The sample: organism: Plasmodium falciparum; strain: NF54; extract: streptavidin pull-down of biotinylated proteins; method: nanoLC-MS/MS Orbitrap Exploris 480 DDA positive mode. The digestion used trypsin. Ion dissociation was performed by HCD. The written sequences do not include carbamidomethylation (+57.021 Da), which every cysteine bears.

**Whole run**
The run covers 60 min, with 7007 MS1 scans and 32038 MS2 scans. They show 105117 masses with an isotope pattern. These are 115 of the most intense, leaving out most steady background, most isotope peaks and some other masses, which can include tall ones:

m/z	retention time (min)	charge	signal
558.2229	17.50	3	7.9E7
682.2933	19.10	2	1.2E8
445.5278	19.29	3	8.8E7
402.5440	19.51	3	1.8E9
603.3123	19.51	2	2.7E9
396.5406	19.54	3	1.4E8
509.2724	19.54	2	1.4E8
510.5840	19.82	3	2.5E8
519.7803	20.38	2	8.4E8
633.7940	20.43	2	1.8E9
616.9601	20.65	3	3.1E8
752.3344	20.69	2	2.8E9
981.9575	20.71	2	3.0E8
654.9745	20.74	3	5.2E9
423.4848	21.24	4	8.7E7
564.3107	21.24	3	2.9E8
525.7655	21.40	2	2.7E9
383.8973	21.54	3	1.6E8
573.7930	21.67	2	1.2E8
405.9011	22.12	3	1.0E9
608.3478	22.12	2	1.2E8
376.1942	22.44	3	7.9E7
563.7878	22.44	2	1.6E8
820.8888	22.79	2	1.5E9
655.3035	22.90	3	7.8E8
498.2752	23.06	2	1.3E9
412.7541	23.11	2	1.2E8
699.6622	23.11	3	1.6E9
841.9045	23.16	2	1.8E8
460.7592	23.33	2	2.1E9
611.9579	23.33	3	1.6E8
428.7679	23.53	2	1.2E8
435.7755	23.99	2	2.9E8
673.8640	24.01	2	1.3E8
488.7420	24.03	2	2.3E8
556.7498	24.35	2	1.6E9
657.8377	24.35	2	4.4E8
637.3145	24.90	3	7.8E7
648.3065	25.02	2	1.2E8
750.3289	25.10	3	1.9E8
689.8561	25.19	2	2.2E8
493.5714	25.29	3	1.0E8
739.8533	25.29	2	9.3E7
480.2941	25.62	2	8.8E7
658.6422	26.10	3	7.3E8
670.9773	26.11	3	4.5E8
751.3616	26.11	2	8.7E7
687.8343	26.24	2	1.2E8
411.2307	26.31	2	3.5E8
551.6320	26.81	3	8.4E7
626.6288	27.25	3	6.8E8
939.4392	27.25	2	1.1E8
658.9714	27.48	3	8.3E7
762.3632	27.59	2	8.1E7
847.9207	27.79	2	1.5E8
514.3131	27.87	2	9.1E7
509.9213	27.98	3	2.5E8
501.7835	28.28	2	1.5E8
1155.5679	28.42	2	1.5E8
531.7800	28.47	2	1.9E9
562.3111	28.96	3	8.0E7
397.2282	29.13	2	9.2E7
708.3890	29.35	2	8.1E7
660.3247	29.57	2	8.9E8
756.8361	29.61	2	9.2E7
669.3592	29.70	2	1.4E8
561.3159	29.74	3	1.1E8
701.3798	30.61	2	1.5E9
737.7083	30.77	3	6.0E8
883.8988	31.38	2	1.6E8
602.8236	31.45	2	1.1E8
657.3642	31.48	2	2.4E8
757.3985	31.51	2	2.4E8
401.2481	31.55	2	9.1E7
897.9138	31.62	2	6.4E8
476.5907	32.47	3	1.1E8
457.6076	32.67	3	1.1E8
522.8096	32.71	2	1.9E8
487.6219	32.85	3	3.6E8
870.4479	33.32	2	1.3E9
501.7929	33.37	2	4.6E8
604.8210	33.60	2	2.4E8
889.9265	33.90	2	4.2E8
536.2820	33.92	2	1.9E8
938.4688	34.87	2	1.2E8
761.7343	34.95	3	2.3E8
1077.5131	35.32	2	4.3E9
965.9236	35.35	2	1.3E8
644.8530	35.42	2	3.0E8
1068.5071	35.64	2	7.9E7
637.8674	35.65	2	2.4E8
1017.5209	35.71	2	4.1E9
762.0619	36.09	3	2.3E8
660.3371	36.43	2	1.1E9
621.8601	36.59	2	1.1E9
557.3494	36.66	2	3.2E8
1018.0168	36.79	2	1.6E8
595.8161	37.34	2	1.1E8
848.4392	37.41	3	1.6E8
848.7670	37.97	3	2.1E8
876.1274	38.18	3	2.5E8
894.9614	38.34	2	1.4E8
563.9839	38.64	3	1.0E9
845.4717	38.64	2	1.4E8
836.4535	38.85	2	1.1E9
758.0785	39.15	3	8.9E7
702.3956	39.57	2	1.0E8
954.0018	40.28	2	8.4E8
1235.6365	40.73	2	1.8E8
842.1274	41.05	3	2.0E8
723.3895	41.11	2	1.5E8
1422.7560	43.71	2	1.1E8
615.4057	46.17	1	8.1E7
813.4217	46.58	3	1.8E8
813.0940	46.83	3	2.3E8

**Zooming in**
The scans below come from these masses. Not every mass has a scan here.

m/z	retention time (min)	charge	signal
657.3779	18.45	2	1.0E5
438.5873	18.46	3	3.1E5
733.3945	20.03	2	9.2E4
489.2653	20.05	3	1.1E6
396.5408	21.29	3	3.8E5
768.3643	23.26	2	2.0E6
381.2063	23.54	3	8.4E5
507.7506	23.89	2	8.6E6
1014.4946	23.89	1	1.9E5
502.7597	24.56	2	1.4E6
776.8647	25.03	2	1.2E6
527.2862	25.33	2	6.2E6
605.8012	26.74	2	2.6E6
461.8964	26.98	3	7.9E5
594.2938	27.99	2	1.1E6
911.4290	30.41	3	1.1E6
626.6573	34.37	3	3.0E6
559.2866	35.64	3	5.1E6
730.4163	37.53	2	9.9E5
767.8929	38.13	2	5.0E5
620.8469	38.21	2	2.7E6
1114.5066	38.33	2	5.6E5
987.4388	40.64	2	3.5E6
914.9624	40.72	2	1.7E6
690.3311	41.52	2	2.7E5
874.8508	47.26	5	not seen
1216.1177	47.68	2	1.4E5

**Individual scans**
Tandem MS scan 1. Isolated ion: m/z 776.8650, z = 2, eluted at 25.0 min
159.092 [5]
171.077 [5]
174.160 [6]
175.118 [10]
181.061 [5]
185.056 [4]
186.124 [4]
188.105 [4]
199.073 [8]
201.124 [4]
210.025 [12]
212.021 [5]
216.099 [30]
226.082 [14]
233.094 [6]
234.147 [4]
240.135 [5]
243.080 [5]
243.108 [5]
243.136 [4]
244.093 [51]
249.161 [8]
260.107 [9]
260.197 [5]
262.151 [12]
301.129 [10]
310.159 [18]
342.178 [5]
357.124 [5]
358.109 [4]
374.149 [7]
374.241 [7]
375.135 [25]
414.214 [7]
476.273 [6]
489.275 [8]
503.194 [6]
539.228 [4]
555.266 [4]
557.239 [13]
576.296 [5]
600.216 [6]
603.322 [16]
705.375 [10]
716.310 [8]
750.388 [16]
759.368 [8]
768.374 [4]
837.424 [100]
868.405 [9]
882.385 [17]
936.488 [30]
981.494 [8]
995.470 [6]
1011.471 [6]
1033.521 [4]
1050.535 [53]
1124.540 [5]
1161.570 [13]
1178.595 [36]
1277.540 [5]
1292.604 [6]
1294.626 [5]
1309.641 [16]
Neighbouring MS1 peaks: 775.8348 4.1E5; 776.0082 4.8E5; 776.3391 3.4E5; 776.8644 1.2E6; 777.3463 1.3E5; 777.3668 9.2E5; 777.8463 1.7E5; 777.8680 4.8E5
Interpretation: NEMQNVSFNNISR
Certainty: confident
Fragment assignments: y1 (175.118); int IS (201.124); a2 (216.099); b2-H2O (226.082); int QN (243.108); b2 (244.093); int MQ (260.107); y2 (262.151); int QNV (342.178); b3-H2O (357.124); b3-NH3 (358.109); int MQN (374.149); b3 (375.135); y4 (489.275); b4 (503.194); b5-NH3 (600.216); y5 (603.322); b6 (716.310); y6 (750.388); y7 (837.424); y8 (936.488); y9-NH3 (1033.521); y9 (1050.535); y10-NH3 (1161.570); y10 (1178.595); y11-NH3 (1292.604); y11 (1309.641)

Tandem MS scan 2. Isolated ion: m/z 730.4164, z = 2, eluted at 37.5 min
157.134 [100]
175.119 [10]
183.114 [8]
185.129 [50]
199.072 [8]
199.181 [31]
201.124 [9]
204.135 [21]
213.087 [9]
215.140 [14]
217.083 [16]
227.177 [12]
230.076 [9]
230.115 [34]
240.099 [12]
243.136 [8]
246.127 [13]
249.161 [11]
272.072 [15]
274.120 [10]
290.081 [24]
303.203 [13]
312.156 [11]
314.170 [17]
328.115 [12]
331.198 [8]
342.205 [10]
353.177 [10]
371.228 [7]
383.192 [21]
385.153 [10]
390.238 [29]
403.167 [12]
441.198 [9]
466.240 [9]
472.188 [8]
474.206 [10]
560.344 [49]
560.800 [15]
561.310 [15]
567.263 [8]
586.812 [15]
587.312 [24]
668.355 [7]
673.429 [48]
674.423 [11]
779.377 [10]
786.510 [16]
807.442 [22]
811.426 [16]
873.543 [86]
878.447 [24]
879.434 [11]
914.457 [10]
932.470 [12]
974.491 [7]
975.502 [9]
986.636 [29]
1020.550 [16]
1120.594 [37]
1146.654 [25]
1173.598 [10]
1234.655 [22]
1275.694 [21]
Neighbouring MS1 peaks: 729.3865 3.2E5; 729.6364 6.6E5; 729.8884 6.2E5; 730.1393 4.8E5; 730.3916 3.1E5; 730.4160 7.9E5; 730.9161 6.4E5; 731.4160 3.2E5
Interpretation: AIECISIIGLSVGK
Certainty: confident
Fragment assignments: a2 (157.134); int IS-H2O (183.114); b2 (185.129); int II-CO (199.181); int IS (201.124); y2 (204.135); int IE-CO (215.140); int II (227.177); int IE (243.136); int CI-CO (246.127); int EC-H2O (272.072); int CI (274.120); int EC (290.081); y3 (303.203); b3 (314.170); int SIIG (371.228); int IEC-H2O (385.153); y4 (390.238); int IEC (403.167); b4 (474.206); y6 (560.344); y7 (673.429); y8 (786.510); y9 (873.543); y10 (986.636); y11 (1146.654); y12 (1275.694)

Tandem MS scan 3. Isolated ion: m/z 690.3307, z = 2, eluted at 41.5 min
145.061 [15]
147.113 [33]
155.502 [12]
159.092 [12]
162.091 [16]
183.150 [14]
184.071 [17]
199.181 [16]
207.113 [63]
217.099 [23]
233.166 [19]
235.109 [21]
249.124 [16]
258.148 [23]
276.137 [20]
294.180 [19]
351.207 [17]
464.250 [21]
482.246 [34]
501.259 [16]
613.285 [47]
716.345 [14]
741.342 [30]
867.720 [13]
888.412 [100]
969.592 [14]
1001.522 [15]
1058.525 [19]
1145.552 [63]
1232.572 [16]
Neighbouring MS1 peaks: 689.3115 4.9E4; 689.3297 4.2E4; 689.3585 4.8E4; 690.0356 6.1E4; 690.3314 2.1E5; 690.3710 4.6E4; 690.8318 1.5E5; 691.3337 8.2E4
Interpretation: FSSGIFQMMGFK
Certainty: confident
Fragment assignments: int SG (145.061); y1 (147.113); a2 (207.113); b2-H2O (217.099); b2 (235.109); int SGI (258.148); int FQ (276.137); y2 (294.180); y3 (351.207); y4 (482.246); y8²⁺ (501.259); y5 (613.285); y6 (741.342); y7 (888.412); y9 (1058.525); y10 (1145.552); y11 (1232.572)

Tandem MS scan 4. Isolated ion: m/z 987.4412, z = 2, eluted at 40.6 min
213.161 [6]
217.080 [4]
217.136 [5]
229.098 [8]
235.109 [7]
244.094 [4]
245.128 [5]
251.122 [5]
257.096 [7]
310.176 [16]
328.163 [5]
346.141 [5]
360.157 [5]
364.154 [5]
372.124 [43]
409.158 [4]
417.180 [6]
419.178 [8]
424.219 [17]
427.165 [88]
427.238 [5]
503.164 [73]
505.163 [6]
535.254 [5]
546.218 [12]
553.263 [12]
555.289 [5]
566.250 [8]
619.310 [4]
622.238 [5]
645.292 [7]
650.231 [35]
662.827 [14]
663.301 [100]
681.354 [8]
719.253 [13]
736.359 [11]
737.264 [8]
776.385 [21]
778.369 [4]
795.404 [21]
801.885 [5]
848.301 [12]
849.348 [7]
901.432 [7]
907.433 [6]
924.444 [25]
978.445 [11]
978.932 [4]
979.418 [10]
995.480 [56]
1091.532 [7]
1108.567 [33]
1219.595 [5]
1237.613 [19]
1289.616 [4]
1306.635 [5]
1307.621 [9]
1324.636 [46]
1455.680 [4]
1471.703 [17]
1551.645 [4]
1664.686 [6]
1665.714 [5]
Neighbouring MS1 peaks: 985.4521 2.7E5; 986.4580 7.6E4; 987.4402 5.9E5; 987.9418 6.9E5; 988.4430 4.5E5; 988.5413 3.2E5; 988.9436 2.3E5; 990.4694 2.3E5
Interpretation: unidentified

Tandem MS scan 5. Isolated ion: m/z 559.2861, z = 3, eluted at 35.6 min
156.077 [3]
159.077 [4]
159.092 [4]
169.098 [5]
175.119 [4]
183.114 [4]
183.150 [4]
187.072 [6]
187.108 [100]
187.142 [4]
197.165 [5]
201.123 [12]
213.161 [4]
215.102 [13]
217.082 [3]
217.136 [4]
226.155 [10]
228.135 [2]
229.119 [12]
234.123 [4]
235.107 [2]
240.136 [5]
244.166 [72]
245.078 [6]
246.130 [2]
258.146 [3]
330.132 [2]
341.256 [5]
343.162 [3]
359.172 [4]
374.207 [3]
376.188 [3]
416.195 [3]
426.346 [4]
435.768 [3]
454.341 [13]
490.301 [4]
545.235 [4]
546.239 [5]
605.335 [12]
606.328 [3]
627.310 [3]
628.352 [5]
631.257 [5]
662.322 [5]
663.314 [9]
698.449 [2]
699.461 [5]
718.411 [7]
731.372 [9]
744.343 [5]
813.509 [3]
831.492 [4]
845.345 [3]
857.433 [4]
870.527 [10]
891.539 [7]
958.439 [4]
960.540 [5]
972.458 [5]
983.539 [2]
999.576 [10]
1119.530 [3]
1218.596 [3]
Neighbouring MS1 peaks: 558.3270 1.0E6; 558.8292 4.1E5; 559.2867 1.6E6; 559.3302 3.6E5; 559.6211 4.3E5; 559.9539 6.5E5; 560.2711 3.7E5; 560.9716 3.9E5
Interpretation: DVDEEKELLDFVPK
Certainty: confident
Fragment assignments: a2 (187.108); int LD-CO (201.123); b2 (215.102); int DE-CO (217.082); y2-H2O (226.155); int LD (229.119); int EK-H2O (240.136); y2 (244.166); int DE (245.078); int EK (258.146); b3 (330.132); int LDF (376.188); y4 (490.301); y5 (605.335); y6 (718.411); y12²⁺ (731.372); y7 (831.492); b7 (845.345); b8 (958.439); y8 (960.540)

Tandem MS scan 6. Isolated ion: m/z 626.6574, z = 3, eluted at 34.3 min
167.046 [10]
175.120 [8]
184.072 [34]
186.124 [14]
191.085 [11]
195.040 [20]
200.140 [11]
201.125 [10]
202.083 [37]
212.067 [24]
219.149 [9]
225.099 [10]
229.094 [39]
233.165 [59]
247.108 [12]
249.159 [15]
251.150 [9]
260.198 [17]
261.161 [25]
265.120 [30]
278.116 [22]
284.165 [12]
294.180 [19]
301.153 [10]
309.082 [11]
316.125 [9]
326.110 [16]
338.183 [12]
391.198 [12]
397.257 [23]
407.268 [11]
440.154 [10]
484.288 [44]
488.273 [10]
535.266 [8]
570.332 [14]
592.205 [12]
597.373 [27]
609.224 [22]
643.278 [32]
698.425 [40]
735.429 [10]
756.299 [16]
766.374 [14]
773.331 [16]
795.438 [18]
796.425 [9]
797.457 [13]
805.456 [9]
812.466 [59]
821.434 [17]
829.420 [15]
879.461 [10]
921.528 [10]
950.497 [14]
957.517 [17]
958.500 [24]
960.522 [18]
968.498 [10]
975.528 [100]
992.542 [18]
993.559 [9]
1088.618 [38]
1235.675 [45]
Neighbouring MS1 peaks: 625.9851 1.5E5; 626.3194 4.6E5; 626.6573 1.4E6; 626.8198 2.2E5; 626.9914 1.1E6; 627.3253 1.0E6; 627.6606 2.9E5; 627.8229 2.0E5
Interpretation: NNNSNVFIYNTLSHLK
Certainty: confident
Fragment assignments: int NS-H2O (184.072); int LS (201.125); int NS (202.083); b2-NH3 (212.067); int SH (225.099); b2 (229.094); int FI-CO (233.165); int HL (251.150); y2 (260.198); int FI (261.161); int YN (278.116); int SNV (301.153); int NNS (316.125); b3-NH3 (326.110); int LSH (338.183); int IYN (391.198); y3 (397.257); y4 (484.288); y8²⁺ (488.273); y5 (597.373); b6 (643.278); y6 (698.425); b7-NH3 (773.331); y7-NH3 (795.438); y7 (812.466); y8-H2O (957.517); y8-NH3 (958.500); y8 (975.528); y9 (1088.618); y10 (1235.675)

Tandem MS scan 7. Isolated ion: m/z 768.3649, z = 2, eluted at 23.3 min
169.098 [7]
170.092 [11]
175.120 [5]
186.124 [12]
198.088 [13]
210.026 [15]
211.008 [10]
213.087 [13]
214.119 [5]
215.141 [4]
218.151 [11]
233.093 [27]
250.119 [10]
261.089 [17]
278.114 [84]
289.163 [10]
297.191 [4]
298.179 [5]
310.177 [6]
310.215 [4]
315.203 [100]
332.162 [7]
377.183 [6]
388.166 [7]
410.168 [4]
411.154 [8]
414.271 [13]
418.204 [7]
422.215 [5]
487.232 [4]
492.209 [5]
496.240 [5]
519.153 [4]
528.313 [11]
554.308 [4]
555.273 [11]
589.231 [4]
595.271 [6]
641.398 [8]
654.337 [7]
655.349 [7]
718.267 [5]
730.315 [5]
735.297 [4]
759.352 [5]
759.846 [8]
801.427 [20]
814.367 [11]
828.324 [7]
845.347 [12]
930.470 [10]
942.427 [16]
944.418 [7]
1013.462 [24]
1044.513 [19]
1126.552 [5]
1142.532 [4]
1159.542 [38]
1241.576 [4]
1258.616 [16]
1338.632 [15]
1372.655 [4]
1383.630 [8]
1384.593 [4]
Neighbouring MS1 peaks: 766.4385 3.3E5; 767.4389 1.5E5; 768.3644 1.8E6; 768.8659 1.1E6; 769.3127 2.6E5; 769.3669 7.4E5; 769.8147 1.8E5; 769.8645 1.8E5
Interpretation: YNVDNECLNVPAK
Certainty: confident
Fragment assignments: int PA (169.098); int NV-CO (186.124); int NV (214.119); y2 (218.151); a2 (250.119); b2-NH3 (261.089); b2 (278.114); y3-H2O (297.191); y3-NH3 (298.179); y3 (315.203); b3 (377.183); int CLN (388.166); y4 (414.271); int CLNV (487.232); b4 (492.209); int DNEC (519.153); y5 (528.313); b5-NH3 (589.231); y6 (641.398); b6-NH3 (718.267); b6 (735.297); precursor-H2O²⁺ (759.352); precursor-NH3²⁺ (759.846); y7 (801.427); y8 (930.470); y9 (1044.513); y10 (1159.542); y11-NH3 (1241.576); y11 (1258.616); y12 (1372.655)

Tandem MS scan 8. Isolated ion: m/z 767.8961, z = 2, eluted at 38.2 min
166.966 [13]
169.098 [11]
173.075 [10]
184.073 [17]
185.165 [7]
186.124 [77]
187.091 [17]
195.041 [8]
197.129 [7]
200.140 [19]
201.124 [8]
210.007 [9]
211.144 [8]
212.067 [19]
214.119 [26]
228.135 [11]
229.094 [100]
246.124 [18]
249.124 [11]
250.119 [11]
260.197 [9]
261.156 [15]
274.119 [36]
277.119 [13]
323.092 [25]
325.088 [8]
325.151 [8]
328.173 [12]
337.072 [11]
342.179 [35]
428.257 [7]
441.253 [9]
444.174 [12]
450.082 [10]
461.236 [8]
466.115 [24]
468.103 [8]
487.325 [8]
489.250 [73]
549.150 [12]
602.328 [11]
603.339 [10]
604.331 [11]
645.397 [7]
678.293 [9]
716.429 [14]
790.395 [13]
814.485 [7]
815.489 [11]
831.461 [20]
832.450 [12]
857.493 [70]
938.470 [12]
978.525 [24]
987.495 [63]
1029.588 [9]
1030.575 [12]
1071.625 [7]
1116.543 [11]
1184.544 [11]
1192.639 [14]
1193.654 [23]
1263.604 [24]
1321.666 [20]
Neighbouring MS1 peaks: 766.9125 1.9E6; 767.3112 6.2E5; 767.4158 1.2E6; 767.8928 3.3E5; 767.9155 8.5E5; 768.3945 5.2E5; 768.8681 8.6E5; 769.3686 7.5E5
Interpretation: NVDDLFDASANILK
Certainty: confident
Fragment assignments: a2 (186.124); b2 (214.119); y2 (260.197); b4 (444.174); y4 (487.325); y6 (645.397); y7 (716.429); y8 (831.461); y9 (978.525); y12 (1321.666)

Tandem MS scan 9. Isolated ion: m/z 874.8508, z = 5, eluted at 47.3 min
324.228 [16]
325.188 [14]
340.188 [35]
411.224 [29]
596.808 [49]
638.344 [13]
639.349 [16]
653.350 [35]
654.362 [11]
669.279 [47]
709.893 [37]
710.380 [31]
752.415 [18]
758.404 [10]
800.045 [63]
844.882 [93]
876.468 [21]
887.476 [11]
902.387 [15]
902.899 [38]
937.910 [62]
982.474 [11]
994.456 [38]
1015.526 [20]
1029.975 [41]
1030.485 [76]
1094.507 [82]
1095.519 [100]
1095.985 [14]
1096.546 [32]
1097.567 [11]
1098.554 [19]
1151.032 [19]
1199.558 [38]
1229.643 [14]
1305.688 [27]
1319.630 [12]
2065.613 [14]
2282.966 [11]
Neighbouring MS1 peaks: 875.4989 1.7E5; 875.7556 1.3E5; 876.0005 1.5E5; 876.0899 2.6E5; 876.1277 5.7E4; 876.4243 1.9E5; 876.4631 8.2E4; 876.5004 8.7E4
Interpretation: not identified

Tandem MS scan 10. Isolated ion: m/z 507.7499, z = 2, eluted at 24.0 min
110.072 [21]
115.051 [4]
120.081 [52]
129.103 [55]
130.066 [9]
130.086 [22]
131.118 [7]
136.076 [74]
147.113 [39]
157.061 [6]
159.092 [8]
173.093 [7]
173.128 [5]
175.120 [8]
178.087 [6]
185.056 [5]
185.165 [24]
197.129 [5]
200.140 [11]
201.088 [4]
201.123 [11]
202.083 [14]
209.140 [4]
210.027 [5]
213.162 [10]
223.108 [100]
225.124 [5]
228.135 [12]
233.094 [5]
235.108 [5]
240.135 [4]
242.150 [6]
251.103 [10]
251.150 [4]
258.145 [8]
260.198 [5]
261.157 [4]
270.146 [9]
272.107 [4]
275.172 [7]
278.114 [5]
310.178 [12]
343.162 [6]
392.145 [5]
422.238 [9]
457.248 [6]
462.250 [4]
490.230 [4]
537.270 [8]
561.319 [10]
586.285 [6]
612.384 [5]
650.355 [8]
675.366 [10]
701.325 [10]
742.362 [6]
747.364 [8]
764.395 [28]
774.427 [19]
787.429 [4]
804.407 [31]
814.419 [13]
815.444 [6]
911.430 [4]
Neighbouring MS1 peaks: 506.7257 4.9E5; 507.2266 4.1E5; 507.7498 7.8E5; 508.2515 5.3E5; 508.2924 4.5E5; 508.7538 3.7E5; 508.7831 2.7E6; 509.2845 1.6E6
Interpretation: SYNLDFQK
Certainty: confident
Fragment assignments: Imm-F (120.081); y1-H2O (129.103); y1-NH3 (130.086); Imm-Y (136.076); y1 (147.113); int NL-CO (200.140); a2 (223.108); int NL (228.135); b2-H2O (233.094); b2 (251.103); y2-NH3 (258.145); y2 (275.172); int YN (278.114); int NLD (343.162); y3 (422.238); int NLDF (490.230); y4 (537.270); y5 (650.355); y6-NH3 (747.364); y6 (764.395)

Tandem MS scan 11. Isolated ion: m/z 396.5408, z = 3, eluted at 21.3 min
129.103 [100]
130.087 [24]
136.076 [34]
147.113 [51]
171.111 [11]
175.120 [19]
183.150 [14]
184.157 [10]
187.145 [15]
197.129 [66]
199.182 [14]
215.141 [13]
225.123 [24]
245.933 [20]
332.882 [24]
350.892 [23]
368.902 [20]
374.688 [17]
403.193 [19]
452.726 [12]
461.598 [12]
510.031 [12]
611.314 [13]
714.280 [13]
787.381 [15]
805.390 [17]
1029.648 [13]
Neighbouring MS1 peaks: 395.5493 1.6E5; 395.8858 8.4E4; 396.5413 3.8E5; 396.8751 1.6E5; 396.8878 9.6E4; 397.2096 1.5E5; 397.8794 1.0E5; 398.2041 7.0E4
Interpretation: no reliable match

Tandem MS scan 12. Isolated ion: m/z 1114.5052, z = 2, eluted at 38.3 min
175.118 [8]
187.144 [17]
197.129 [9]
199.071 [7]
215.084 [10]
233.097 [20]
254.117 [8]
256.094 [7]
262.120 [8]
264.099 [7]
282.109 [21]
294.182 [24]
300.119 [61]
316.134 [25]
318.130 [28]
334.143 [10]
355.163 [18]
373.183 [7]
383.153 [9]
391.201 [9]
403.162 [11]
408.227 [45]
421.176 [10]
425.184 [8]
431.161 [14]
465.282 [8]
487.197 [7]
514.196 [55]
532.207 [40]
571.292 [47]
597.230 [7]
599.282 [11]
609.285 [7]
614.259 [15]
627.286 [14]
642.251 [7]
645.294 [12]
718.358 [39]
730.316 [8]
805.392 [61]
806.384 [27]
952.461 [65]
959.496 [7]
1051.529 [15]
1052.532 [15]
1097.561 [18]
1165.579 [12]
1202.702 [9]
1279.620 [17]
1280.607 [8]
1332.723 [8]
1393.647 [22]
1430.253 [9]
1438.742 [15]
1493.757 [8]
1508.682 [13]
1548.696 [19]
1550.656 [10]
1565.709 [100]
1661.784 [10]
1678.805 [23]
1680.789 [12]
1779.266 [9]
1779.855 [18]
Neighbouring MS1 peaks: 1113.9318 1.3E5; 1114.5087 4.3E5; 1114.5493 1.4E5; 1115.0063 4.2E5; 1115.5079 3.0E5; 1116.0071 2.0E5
Interpretation: ESTMTIGDNNNVFSFYNFK
Certainty: confident
Fragment assignments: b2-H2O (199.071); int TM-H2O (215.084); int TM (233.097); int NF (262.120); y2 (294.182); b3-H2O (300.119); int TMT-H2O (316.134); b3 (318.130); int TMT (334.143); y3-NH3 (391.201); y3 (408.227); int STMT (421.176); int FYN (425.184); b4-H2O (431.161); b5-H2O (532.207); y4 (571.292); b6-H2O (645.294); y5 (718.358); y6 (805.392); y7 (952.461); y8 (1051.529); y8 iso1 (1052.532); y9 (1165.579); y10 (1279.620); y11 (1393.647); y12 (1508.682); y13-NH3 (1548.696); y13 (1565.709); y14-NH3 (1661.784); y14 (1678.805); y15 (1779.855)

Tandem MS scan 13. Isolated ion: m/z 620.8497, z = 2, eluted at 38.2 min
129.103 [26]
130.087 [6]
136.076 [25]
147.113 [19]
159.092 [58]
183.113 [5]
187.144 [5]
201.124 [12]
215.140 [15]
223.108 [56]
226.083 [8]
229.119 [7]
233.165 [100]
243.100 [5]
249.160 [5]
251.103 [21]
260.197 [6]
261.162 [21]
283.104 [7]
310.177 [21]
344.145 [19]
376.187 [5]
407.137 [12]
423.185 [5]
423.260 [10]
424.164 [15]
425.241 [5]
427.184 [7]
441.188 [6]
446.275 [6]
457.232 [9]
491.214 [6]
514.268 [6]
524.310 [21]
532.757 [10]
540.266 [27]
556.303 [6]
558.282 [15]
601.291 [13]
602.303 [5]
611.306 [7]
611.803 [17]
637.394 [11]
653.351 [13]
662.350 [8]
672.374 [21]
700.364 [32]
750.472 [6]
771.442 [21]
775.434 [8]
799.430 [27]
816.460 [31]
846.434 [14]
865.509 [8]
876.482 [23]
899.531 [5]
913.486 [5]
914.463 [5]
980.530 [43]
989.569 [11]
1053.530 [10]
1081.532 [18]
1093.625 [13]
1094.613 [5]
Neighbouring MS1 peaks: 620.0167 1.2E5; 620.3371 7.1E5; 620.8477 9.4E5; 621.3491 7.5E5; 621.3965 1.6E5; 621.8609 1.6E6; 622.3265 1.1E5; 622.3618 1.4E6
Interpretation: FLDDIITIYK
Certainty: confident
Fragment assignments: y1-H2O (129.103); y1-NH3 (130.087); Imm-Y (136.076); y1 (147.113); a2 (233.165); b2 (261.162); y2 (310.177); int LDD (344.145); b3 (376.187); y3 (423.260); int LDDI (457.232); b4 (491.214); y4 (524.310); y5 (637.394); y6 (750.472); y7 (865.509); y8 (980.530); y9 (1093.625)

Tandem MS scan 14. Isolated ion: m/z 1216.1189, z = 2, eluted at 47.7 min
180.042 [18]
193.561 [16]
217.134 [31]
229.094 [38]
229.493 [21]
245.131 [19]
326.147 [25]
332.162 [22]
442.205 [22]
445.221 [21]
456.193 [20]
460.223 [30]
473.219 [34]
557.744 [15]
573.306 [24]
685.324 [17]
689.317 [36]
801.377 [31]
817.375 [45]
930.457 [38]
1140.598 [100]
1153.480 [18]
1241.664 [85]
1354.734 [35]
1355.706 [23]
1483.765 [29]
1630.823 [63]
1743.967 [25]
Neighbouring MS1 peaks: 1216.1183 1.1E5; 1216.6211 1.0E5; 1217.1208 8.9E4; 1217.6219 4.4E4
Interpretation: NNPFSQIFEITPIIQSYYEK
Certainty: confident
Fragment assignments: int PF-CO (217.134); b2 (229.094); int PF (245.131); b3 (326.147); int PFS (332.162); a4 (445.221); b4-NH3 (456.193); int PFSQ (460.223); b4 (473.219); int PFSQI (573.306); y5 (689.317); b7 (801.377); y6 (817.375); y7 (930.457); y9 (1140.598); y10 (1241.664); y11 (1354.734); y12 (1483.765); y13 (1630.823)

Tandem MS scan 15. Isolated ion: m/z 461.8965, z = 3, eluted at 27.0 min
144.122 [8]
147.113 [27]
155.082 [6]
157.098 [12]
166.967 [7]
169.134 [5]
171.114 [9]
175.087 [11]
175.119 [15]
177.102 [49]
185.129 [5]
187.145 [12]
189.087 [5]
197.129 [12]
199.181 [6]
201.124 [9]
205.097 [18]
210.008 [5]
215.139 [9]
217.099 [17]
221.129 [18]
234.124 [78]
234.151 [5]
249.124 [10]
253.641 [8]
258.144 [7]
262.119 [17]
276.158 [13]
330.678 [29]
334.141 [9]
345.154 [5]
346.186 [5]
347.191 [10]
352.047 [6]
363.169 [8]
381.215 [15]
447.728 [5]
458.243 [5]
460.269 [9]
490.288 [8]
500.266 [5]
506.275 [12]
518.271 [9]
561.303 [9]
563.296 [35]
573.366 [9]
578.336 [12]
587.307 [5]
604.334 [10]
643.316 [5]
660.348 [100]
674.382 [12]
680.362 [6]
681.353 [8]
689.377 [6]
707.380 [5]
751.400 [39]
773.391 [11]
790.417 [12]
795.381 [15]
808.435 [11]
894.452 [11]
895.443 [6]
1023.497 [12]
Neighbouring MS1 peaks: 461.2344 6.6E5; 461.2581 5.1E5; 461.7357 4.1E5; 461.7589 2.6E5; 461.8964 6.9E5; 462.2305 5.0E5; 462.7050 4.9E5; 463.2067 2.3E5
Interpretation: GVGFEVNYHSFK
Certainty: probable
Fragment assignments: y1 (147.113); b2 (157.098); y3 (381.215); y7²⁺ (447.728); y4-H2O (500.266); y4 (518.271); y6 (795.381); y7 (894.452); y8 (1023.497)

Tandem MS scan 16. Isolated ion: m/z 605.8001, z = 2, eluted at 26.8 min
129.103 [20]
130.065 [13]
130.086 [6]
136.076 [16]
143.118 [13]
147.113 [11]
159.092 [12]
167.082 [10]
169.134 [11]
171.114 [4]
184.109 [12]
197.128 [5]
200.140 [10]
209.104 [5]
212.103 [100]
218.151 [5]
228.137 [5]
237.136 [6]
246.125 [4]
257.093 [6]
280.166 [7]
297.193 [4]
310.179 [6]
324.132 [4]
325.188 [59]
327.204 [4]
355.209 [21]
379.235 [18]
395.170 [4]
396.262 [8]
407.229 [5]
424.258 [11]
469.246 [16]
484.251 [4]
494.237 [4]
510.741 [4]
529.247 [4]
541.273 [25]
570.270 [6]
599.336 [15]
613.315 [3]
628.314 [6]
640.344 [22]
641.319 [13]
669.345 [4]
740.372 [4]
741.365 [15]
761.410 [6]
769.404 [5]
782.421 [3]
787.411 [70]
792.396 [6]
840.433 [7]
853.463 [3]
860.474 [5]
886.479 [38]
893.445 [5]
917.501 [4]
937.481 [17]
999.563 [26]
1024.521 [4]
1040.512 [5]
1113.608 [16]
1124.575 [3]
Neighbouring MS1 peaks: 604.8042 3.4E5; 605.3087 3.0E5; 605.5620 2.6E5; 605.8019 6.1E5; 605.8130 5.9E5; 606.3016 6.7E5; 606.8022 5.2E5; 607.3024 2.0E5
Interpretation: WSPVCTAVYK
Certainty: probable
Fragment assignments: y1-H2O (129.103); y1-NH3 (130.086); Imm-Y (136.076); y1 (147.113); Imm-W (159.092); a2 (246.125); y2 (310.179); y8²⁺ (469.246); y6 (741.365); y7 (840.433); y8 (937.481); y9 (1024.521)

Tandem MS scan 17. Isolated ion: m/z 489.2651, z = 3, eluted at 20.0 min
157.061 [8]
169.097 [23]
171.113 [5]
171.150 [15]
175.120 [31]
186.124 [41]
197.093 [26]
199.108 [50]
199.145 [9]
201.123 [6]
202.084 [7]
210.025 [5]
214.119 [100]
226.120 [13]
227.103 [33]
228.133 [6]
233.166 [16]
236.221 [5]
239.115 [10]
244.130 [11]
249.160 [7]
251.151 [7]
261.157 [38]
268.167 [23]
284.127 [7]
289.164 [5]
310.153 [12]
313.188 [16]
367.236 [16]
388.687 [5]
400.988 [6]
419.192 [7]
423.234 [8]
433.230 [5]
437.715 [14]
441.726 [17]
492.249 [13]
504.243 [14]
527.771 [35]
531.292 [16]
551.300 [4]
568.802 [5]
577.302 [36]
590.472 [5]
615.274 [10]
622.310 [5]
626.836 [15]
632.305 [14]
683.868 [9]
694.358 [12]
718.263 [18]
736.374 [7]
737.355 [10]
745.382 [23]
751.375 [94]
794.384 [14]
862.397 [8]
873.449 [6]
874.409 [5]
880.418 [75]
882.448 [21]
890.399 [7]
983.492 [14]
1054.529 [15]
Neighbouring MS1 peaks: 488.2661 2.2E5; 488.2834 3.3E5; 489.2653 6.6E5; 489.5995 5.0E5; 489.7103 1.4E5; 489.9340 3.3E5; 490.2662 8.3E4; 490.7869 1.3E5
Interpretation: VNVVATHLQAGDNK
Certainty: confident
Fragment assignments: int VA (171.113); int VV-CO (171.150); a2 (186.124); b2-NH3 (197.093); int VV (199.145); b2 (214.119); int TH (239.115); y2-NH3 (244.130); int HL (251.151); y2 (261.157); int ATH (310.153); b3 (313.188); int ATHL (423.234); y8²⁺ (441.726); y9²⁺ (492.249); y5 (504.243); y10²⁺ (527.771); y11²⁺ (577.302); y6-NH3 (615.274); y12²⁺ (626.836); y6 (632.305); y7 (745.382); y8 (882.448); y9 (983.492); y10 (1054.529)

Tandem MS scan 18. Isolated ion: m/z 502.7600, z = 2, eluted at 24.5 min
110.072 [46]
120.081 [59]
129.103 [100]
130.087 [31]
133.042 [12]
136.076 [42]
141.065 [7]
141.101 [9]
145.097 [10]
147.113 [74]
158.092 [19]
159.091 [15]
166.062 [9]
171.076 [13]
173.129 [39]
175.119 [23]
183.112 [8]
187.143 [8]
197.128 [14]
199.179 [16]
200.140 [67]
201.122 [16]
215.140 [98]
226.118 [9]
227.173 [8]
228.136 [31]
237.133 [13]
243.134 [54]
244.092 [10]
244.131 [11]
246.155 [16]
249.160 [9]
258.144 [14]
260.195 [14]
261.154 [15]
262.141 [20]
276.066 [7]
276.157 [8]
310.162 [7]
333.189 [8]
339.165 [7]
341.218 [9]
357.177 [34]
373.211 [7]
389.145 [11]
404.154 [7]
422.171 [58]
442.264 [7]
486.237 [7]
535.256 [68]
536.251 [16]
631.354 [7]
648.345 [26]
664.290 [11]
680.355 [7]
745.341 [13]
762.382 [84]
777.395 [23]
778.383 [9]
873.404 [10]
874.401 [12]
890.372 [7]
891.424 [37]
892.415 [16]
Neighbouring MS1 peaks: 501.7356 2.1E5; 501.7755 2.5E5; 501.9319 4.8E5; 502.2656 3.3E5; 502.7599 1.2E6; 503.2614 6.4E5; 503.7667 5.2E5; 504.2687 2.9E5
Interpretation: LENILCDK
Certainty: confident
Fragment assignments: y1-H2O (129.103); y1-NH3 (130.087); Imm-C(cam) (133.042); y1 (147.113); int NI-CO (200.140); a2 (215.140); int NI (228.136); b2 (243.134); int EN (244.092); y2-H2O (244.131); y2 (262.141); int CD (276.066); b3-H2O (339.165); int NIL (341.218); b3 (357.177); y3 (422.171); y4 (535.256); y5 (648.345); y6 (762.382); y7-NH3 (874.401); y7 (891.424)

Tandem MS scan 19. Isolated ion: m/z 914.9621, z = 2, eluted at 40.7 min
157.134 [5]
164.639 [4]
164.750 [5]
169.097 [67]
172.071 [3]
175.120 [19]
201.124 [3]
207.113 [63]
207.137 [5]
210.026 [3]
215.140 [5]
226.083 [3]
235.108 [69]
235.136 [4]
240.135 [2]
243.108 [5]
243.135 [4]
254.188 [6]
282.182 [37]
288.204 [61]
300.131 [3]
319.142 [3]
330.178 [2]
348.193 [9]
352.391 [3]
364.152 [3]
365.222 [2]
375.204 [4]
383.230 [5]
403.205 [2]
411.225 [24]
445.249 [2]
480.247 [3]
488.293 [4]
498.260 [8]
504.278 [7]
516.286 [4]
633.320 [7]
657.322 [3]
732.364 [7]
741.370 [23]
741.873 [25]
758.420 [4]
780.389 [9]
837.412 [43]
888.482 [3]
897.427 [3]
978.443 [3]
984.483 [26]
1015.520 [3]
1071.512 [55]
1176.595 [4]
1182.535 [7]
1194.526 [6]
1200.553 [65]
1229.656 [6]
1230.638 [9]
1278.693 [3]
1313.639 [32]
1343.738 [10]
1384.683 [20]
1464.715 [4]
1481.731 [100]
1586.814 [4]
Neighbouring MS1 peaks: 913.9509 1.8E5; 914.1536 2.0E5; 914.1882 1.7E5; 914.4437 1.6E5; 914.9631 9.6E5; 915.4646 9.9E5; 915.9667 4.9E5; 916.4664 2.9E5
Interpretation: AYIPAIESFGFETDLR
Certainty: confident
Fragment assignments: int PA (169.097); y1 (175.120); a2 (207.113); int IE-CO (215.140); b2 (235.108); int IE (243.135); int IPA (282.182); y2 (288.204); b3-H2O (330.178); b3 (348.193); int ESF (364.152); int PAIE (411.225); b4 (445.249); int PAIES (498.260); y4 (504.278); b5 (516.286); y5 (633.320); y11²⁺ (657.322); y13-H2O²⁺ (732.364); y13²⁺ (741.370); y13²⁺ iso1 (741.873); y6 (780.389); y7 (837.412); y8 (984.483); y9 (1071.512); y10-H2O (1182.535); y10 (1200.553); y11 (1313.639); y12 (1384.683); y13-NH3 (1464.715); y13 (1481.731)

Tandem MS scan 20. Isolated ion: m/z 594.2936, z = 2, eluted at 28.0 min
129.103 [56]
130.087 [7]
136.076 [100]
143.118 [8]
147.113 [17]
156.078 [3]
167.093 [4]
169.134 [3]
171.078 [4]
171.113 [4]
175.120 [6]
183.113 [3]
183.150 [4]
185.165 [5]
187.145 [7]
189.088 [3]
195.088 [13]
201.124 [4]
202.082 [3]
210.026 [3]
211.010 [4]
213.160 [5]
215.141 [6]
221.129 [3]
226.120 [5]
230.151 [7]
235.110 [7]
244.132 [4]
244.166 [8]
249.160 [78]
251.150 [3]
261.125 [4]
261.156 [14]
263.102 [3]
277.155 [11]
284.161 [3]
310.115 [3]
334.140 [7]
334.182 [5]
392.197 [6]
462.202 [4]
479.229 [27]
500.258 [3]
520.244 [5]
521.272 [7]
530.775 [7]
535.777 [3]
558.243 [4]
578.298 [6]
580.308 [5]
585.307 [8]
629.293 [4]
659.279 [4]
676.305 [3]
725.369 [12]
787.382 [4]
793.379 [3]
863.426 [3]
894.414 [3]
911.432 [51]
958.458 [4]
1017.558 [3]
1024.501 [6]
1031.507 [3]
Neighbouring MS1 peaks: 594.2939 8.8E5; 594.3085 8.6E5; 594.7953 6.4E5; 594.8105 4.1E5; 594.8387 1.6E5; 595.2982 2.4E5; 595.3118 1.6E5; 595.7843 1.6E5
Interpretation: YIGEFVSMNK
Certainty: confident
Fragment assignments: y1-H2O (129.103); y1-NH3 (130.087); Imm-Y (136.076); int IG-CO (143.118); y1 (147.113); int IG (171.113); y2-NH3 (244.132); a2 (249.160); y2 (261.156); b2 (277.155); int GEF (334.140); y3 (392.197); y4-NH3 (462.202); y4 (479.229); y5 (578.298); y6 (725.369); y8 (911.432)

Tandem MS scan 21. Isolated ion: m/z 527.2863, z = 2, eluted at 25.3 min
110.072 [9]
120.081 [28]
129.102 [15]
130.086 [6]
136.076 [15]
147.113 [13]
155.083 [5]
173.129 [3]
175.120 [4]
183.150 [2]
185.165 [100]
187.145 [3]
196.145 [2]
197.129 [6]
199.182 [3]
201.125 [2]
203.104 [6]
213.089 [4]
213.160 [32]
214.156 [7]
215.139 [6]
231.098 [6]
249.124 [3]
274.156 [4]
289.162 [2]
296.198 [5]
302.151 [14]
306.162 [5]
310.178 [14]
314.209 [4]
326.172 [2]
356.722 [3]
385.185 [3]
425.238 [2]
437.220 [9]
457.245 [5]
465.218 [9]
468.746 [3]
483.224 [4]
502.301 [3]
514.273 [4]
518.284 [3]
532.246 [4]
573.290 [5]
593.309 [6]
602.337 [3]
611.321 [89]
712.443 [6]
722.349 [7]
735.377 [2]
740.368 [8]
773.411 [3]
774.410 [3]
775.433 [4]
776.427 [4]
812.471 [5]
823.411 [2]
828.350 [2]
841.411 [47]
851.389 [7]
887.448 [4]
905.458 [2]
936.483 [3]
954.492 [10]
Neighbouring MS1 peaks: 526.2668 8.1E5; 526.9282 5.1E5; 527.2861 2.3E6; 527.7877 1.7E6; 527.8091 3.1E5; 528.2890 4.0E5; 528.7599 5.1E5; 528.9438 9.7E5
Interpretation: VLTEPGFYK
Certainty: confident
Fragment assignments: Imm-F (120.081); y1-H2O (129.102); y1-NH3 (130.086); Imm-Y (136.076); y1 (147.113); int PG (155.083); a2 (185.165); int LT-CO (187.145); int LT-H2O (197.129); int TE-CO (203.104); int TE-H2O (213.089); b2 (213.160); int LT (215.139); int TE (231.098); y4-NH3²⁺ (249.124); b3-H2O (296.198); int PGF (302.151); y5²⁺ (306.162); y2 (310.178); b3 (314.209); b4-H2O (425.238); y3 (457.245); int PGFY (465.218); y8-H2O²⁺ (468.746); y4 (514.273); precursor-H2O²⁺ (518.284); y5 (611.321); y6-H2O (722.349); y6 (740.368); y7 (841.411); y8-H2O (936.483); y8 (954.492)

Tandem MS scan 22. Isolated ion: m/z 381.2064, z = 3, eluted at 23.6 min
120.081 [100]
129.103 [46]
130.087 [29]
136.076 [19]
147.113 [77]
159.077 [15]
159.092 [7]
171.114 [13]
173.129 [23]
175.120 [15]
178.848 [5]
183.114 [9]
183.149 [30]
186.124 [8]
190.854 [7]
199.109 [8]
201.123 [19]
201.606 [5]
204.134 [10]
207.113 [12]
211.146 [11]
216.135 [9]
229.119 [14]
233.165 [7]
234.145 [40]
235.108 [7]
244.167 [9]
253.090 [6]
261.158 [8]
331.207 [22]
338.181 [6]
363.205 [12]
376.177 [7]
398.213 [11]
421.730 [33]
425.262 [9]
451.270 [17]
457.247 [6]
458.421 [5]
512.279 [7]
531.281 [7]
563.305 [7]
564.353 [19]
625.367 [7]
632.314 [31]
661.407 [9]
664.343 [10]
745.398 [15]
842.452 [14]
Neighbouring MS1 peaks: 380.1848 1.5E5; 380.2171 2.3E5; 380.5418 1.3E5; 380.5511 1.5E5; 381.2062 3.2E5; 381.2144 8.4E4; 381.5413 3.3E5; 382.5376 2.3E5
Interpretation: IDAPLSFHNK
Certainty: confident
Fragment assignments: Imm-F (120.081); y1-H2O (129.103); y1-NH3 (130.087); y1 (147.113); int PL-CO (183.149); a2 (201.123); int SF-CO (207.113); int PL (211.146); b2 (229.119); int SF (235.108); y2 (261.158); y3 (398.213); y7²⁺ (421.730); y8²⁺ (457.247); y5 (632.314); y6 (745.398); y7 (842.452)

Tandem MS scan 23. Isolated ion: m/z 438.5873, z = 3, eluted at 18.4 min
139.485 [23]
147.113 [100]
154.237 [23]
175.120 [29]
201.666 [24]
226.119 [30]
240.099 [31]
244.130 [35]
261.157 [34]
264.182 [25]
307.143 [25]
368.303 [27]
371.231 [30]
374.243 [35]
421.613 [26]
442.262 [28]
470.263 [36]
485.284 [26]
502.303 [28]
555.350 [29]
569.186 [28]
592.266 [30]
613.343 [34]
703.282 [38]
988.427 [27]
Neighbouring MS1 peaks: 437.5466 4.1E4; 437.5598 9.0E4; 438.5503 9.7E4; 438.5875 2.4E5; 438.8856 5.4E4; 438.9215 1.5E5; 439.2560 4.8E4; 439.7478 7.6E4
Interpretation: LKELAEQQLNK
Certainty: confident
Fragment assignments: y1 (147.113); y2-NH3 (244.130); y2 (261.157); b3 (371.231); y3 (374.243); y4 (502.303); b5 (555.350); y5-NH3 (613.343)

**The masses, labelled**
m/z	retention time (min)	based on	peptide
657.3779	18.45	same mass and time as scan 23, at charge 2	LKELAEQQLNK
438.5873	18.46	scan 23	LKELAEQQLNK
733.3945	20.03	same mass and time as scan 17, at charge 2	VNVVATHLQAGDNK
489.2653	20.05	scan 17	VNVVATHLQAGDNK
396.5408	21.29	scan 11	unknown
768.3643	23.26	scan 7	YNVDNECLNVPAK
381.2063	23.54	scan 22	IDAPLSFHNK
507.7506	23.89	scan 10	SYNLDFQK
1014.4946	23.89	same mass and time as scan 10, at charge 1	SYNLDFQK
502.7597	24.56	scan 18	LENILCDK
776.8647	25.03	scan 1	NEMQNVSFNNISR
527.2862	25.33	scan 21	VLTEPGFYK
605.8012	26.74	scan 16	WSPVCTAVYK
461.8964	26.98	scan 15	GVGFEVNYHSFK
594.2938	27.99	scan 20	YIGEFVSMNK
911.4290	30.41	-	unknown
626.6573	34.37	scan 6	NNNSNVFIYNTLSHLK
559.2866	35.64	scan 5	DVDEEKELLDFVPK
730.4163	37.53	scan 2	AIECISIIGLSVGK
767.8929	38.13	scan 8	NVDDLFDASANILK
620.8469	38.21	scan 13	FLDDIITIYK
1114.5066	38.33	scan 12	ESTMTIGDNNNVFSFYNFK
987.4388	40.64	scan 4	unknown
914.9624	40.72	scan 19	AYIPAIESFGFETDLR
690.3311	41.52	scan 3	FSSGIFQMMGFK
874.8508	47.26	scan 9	unknown
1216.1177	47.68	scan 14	NNPFSQIFEITPIIQSYYEK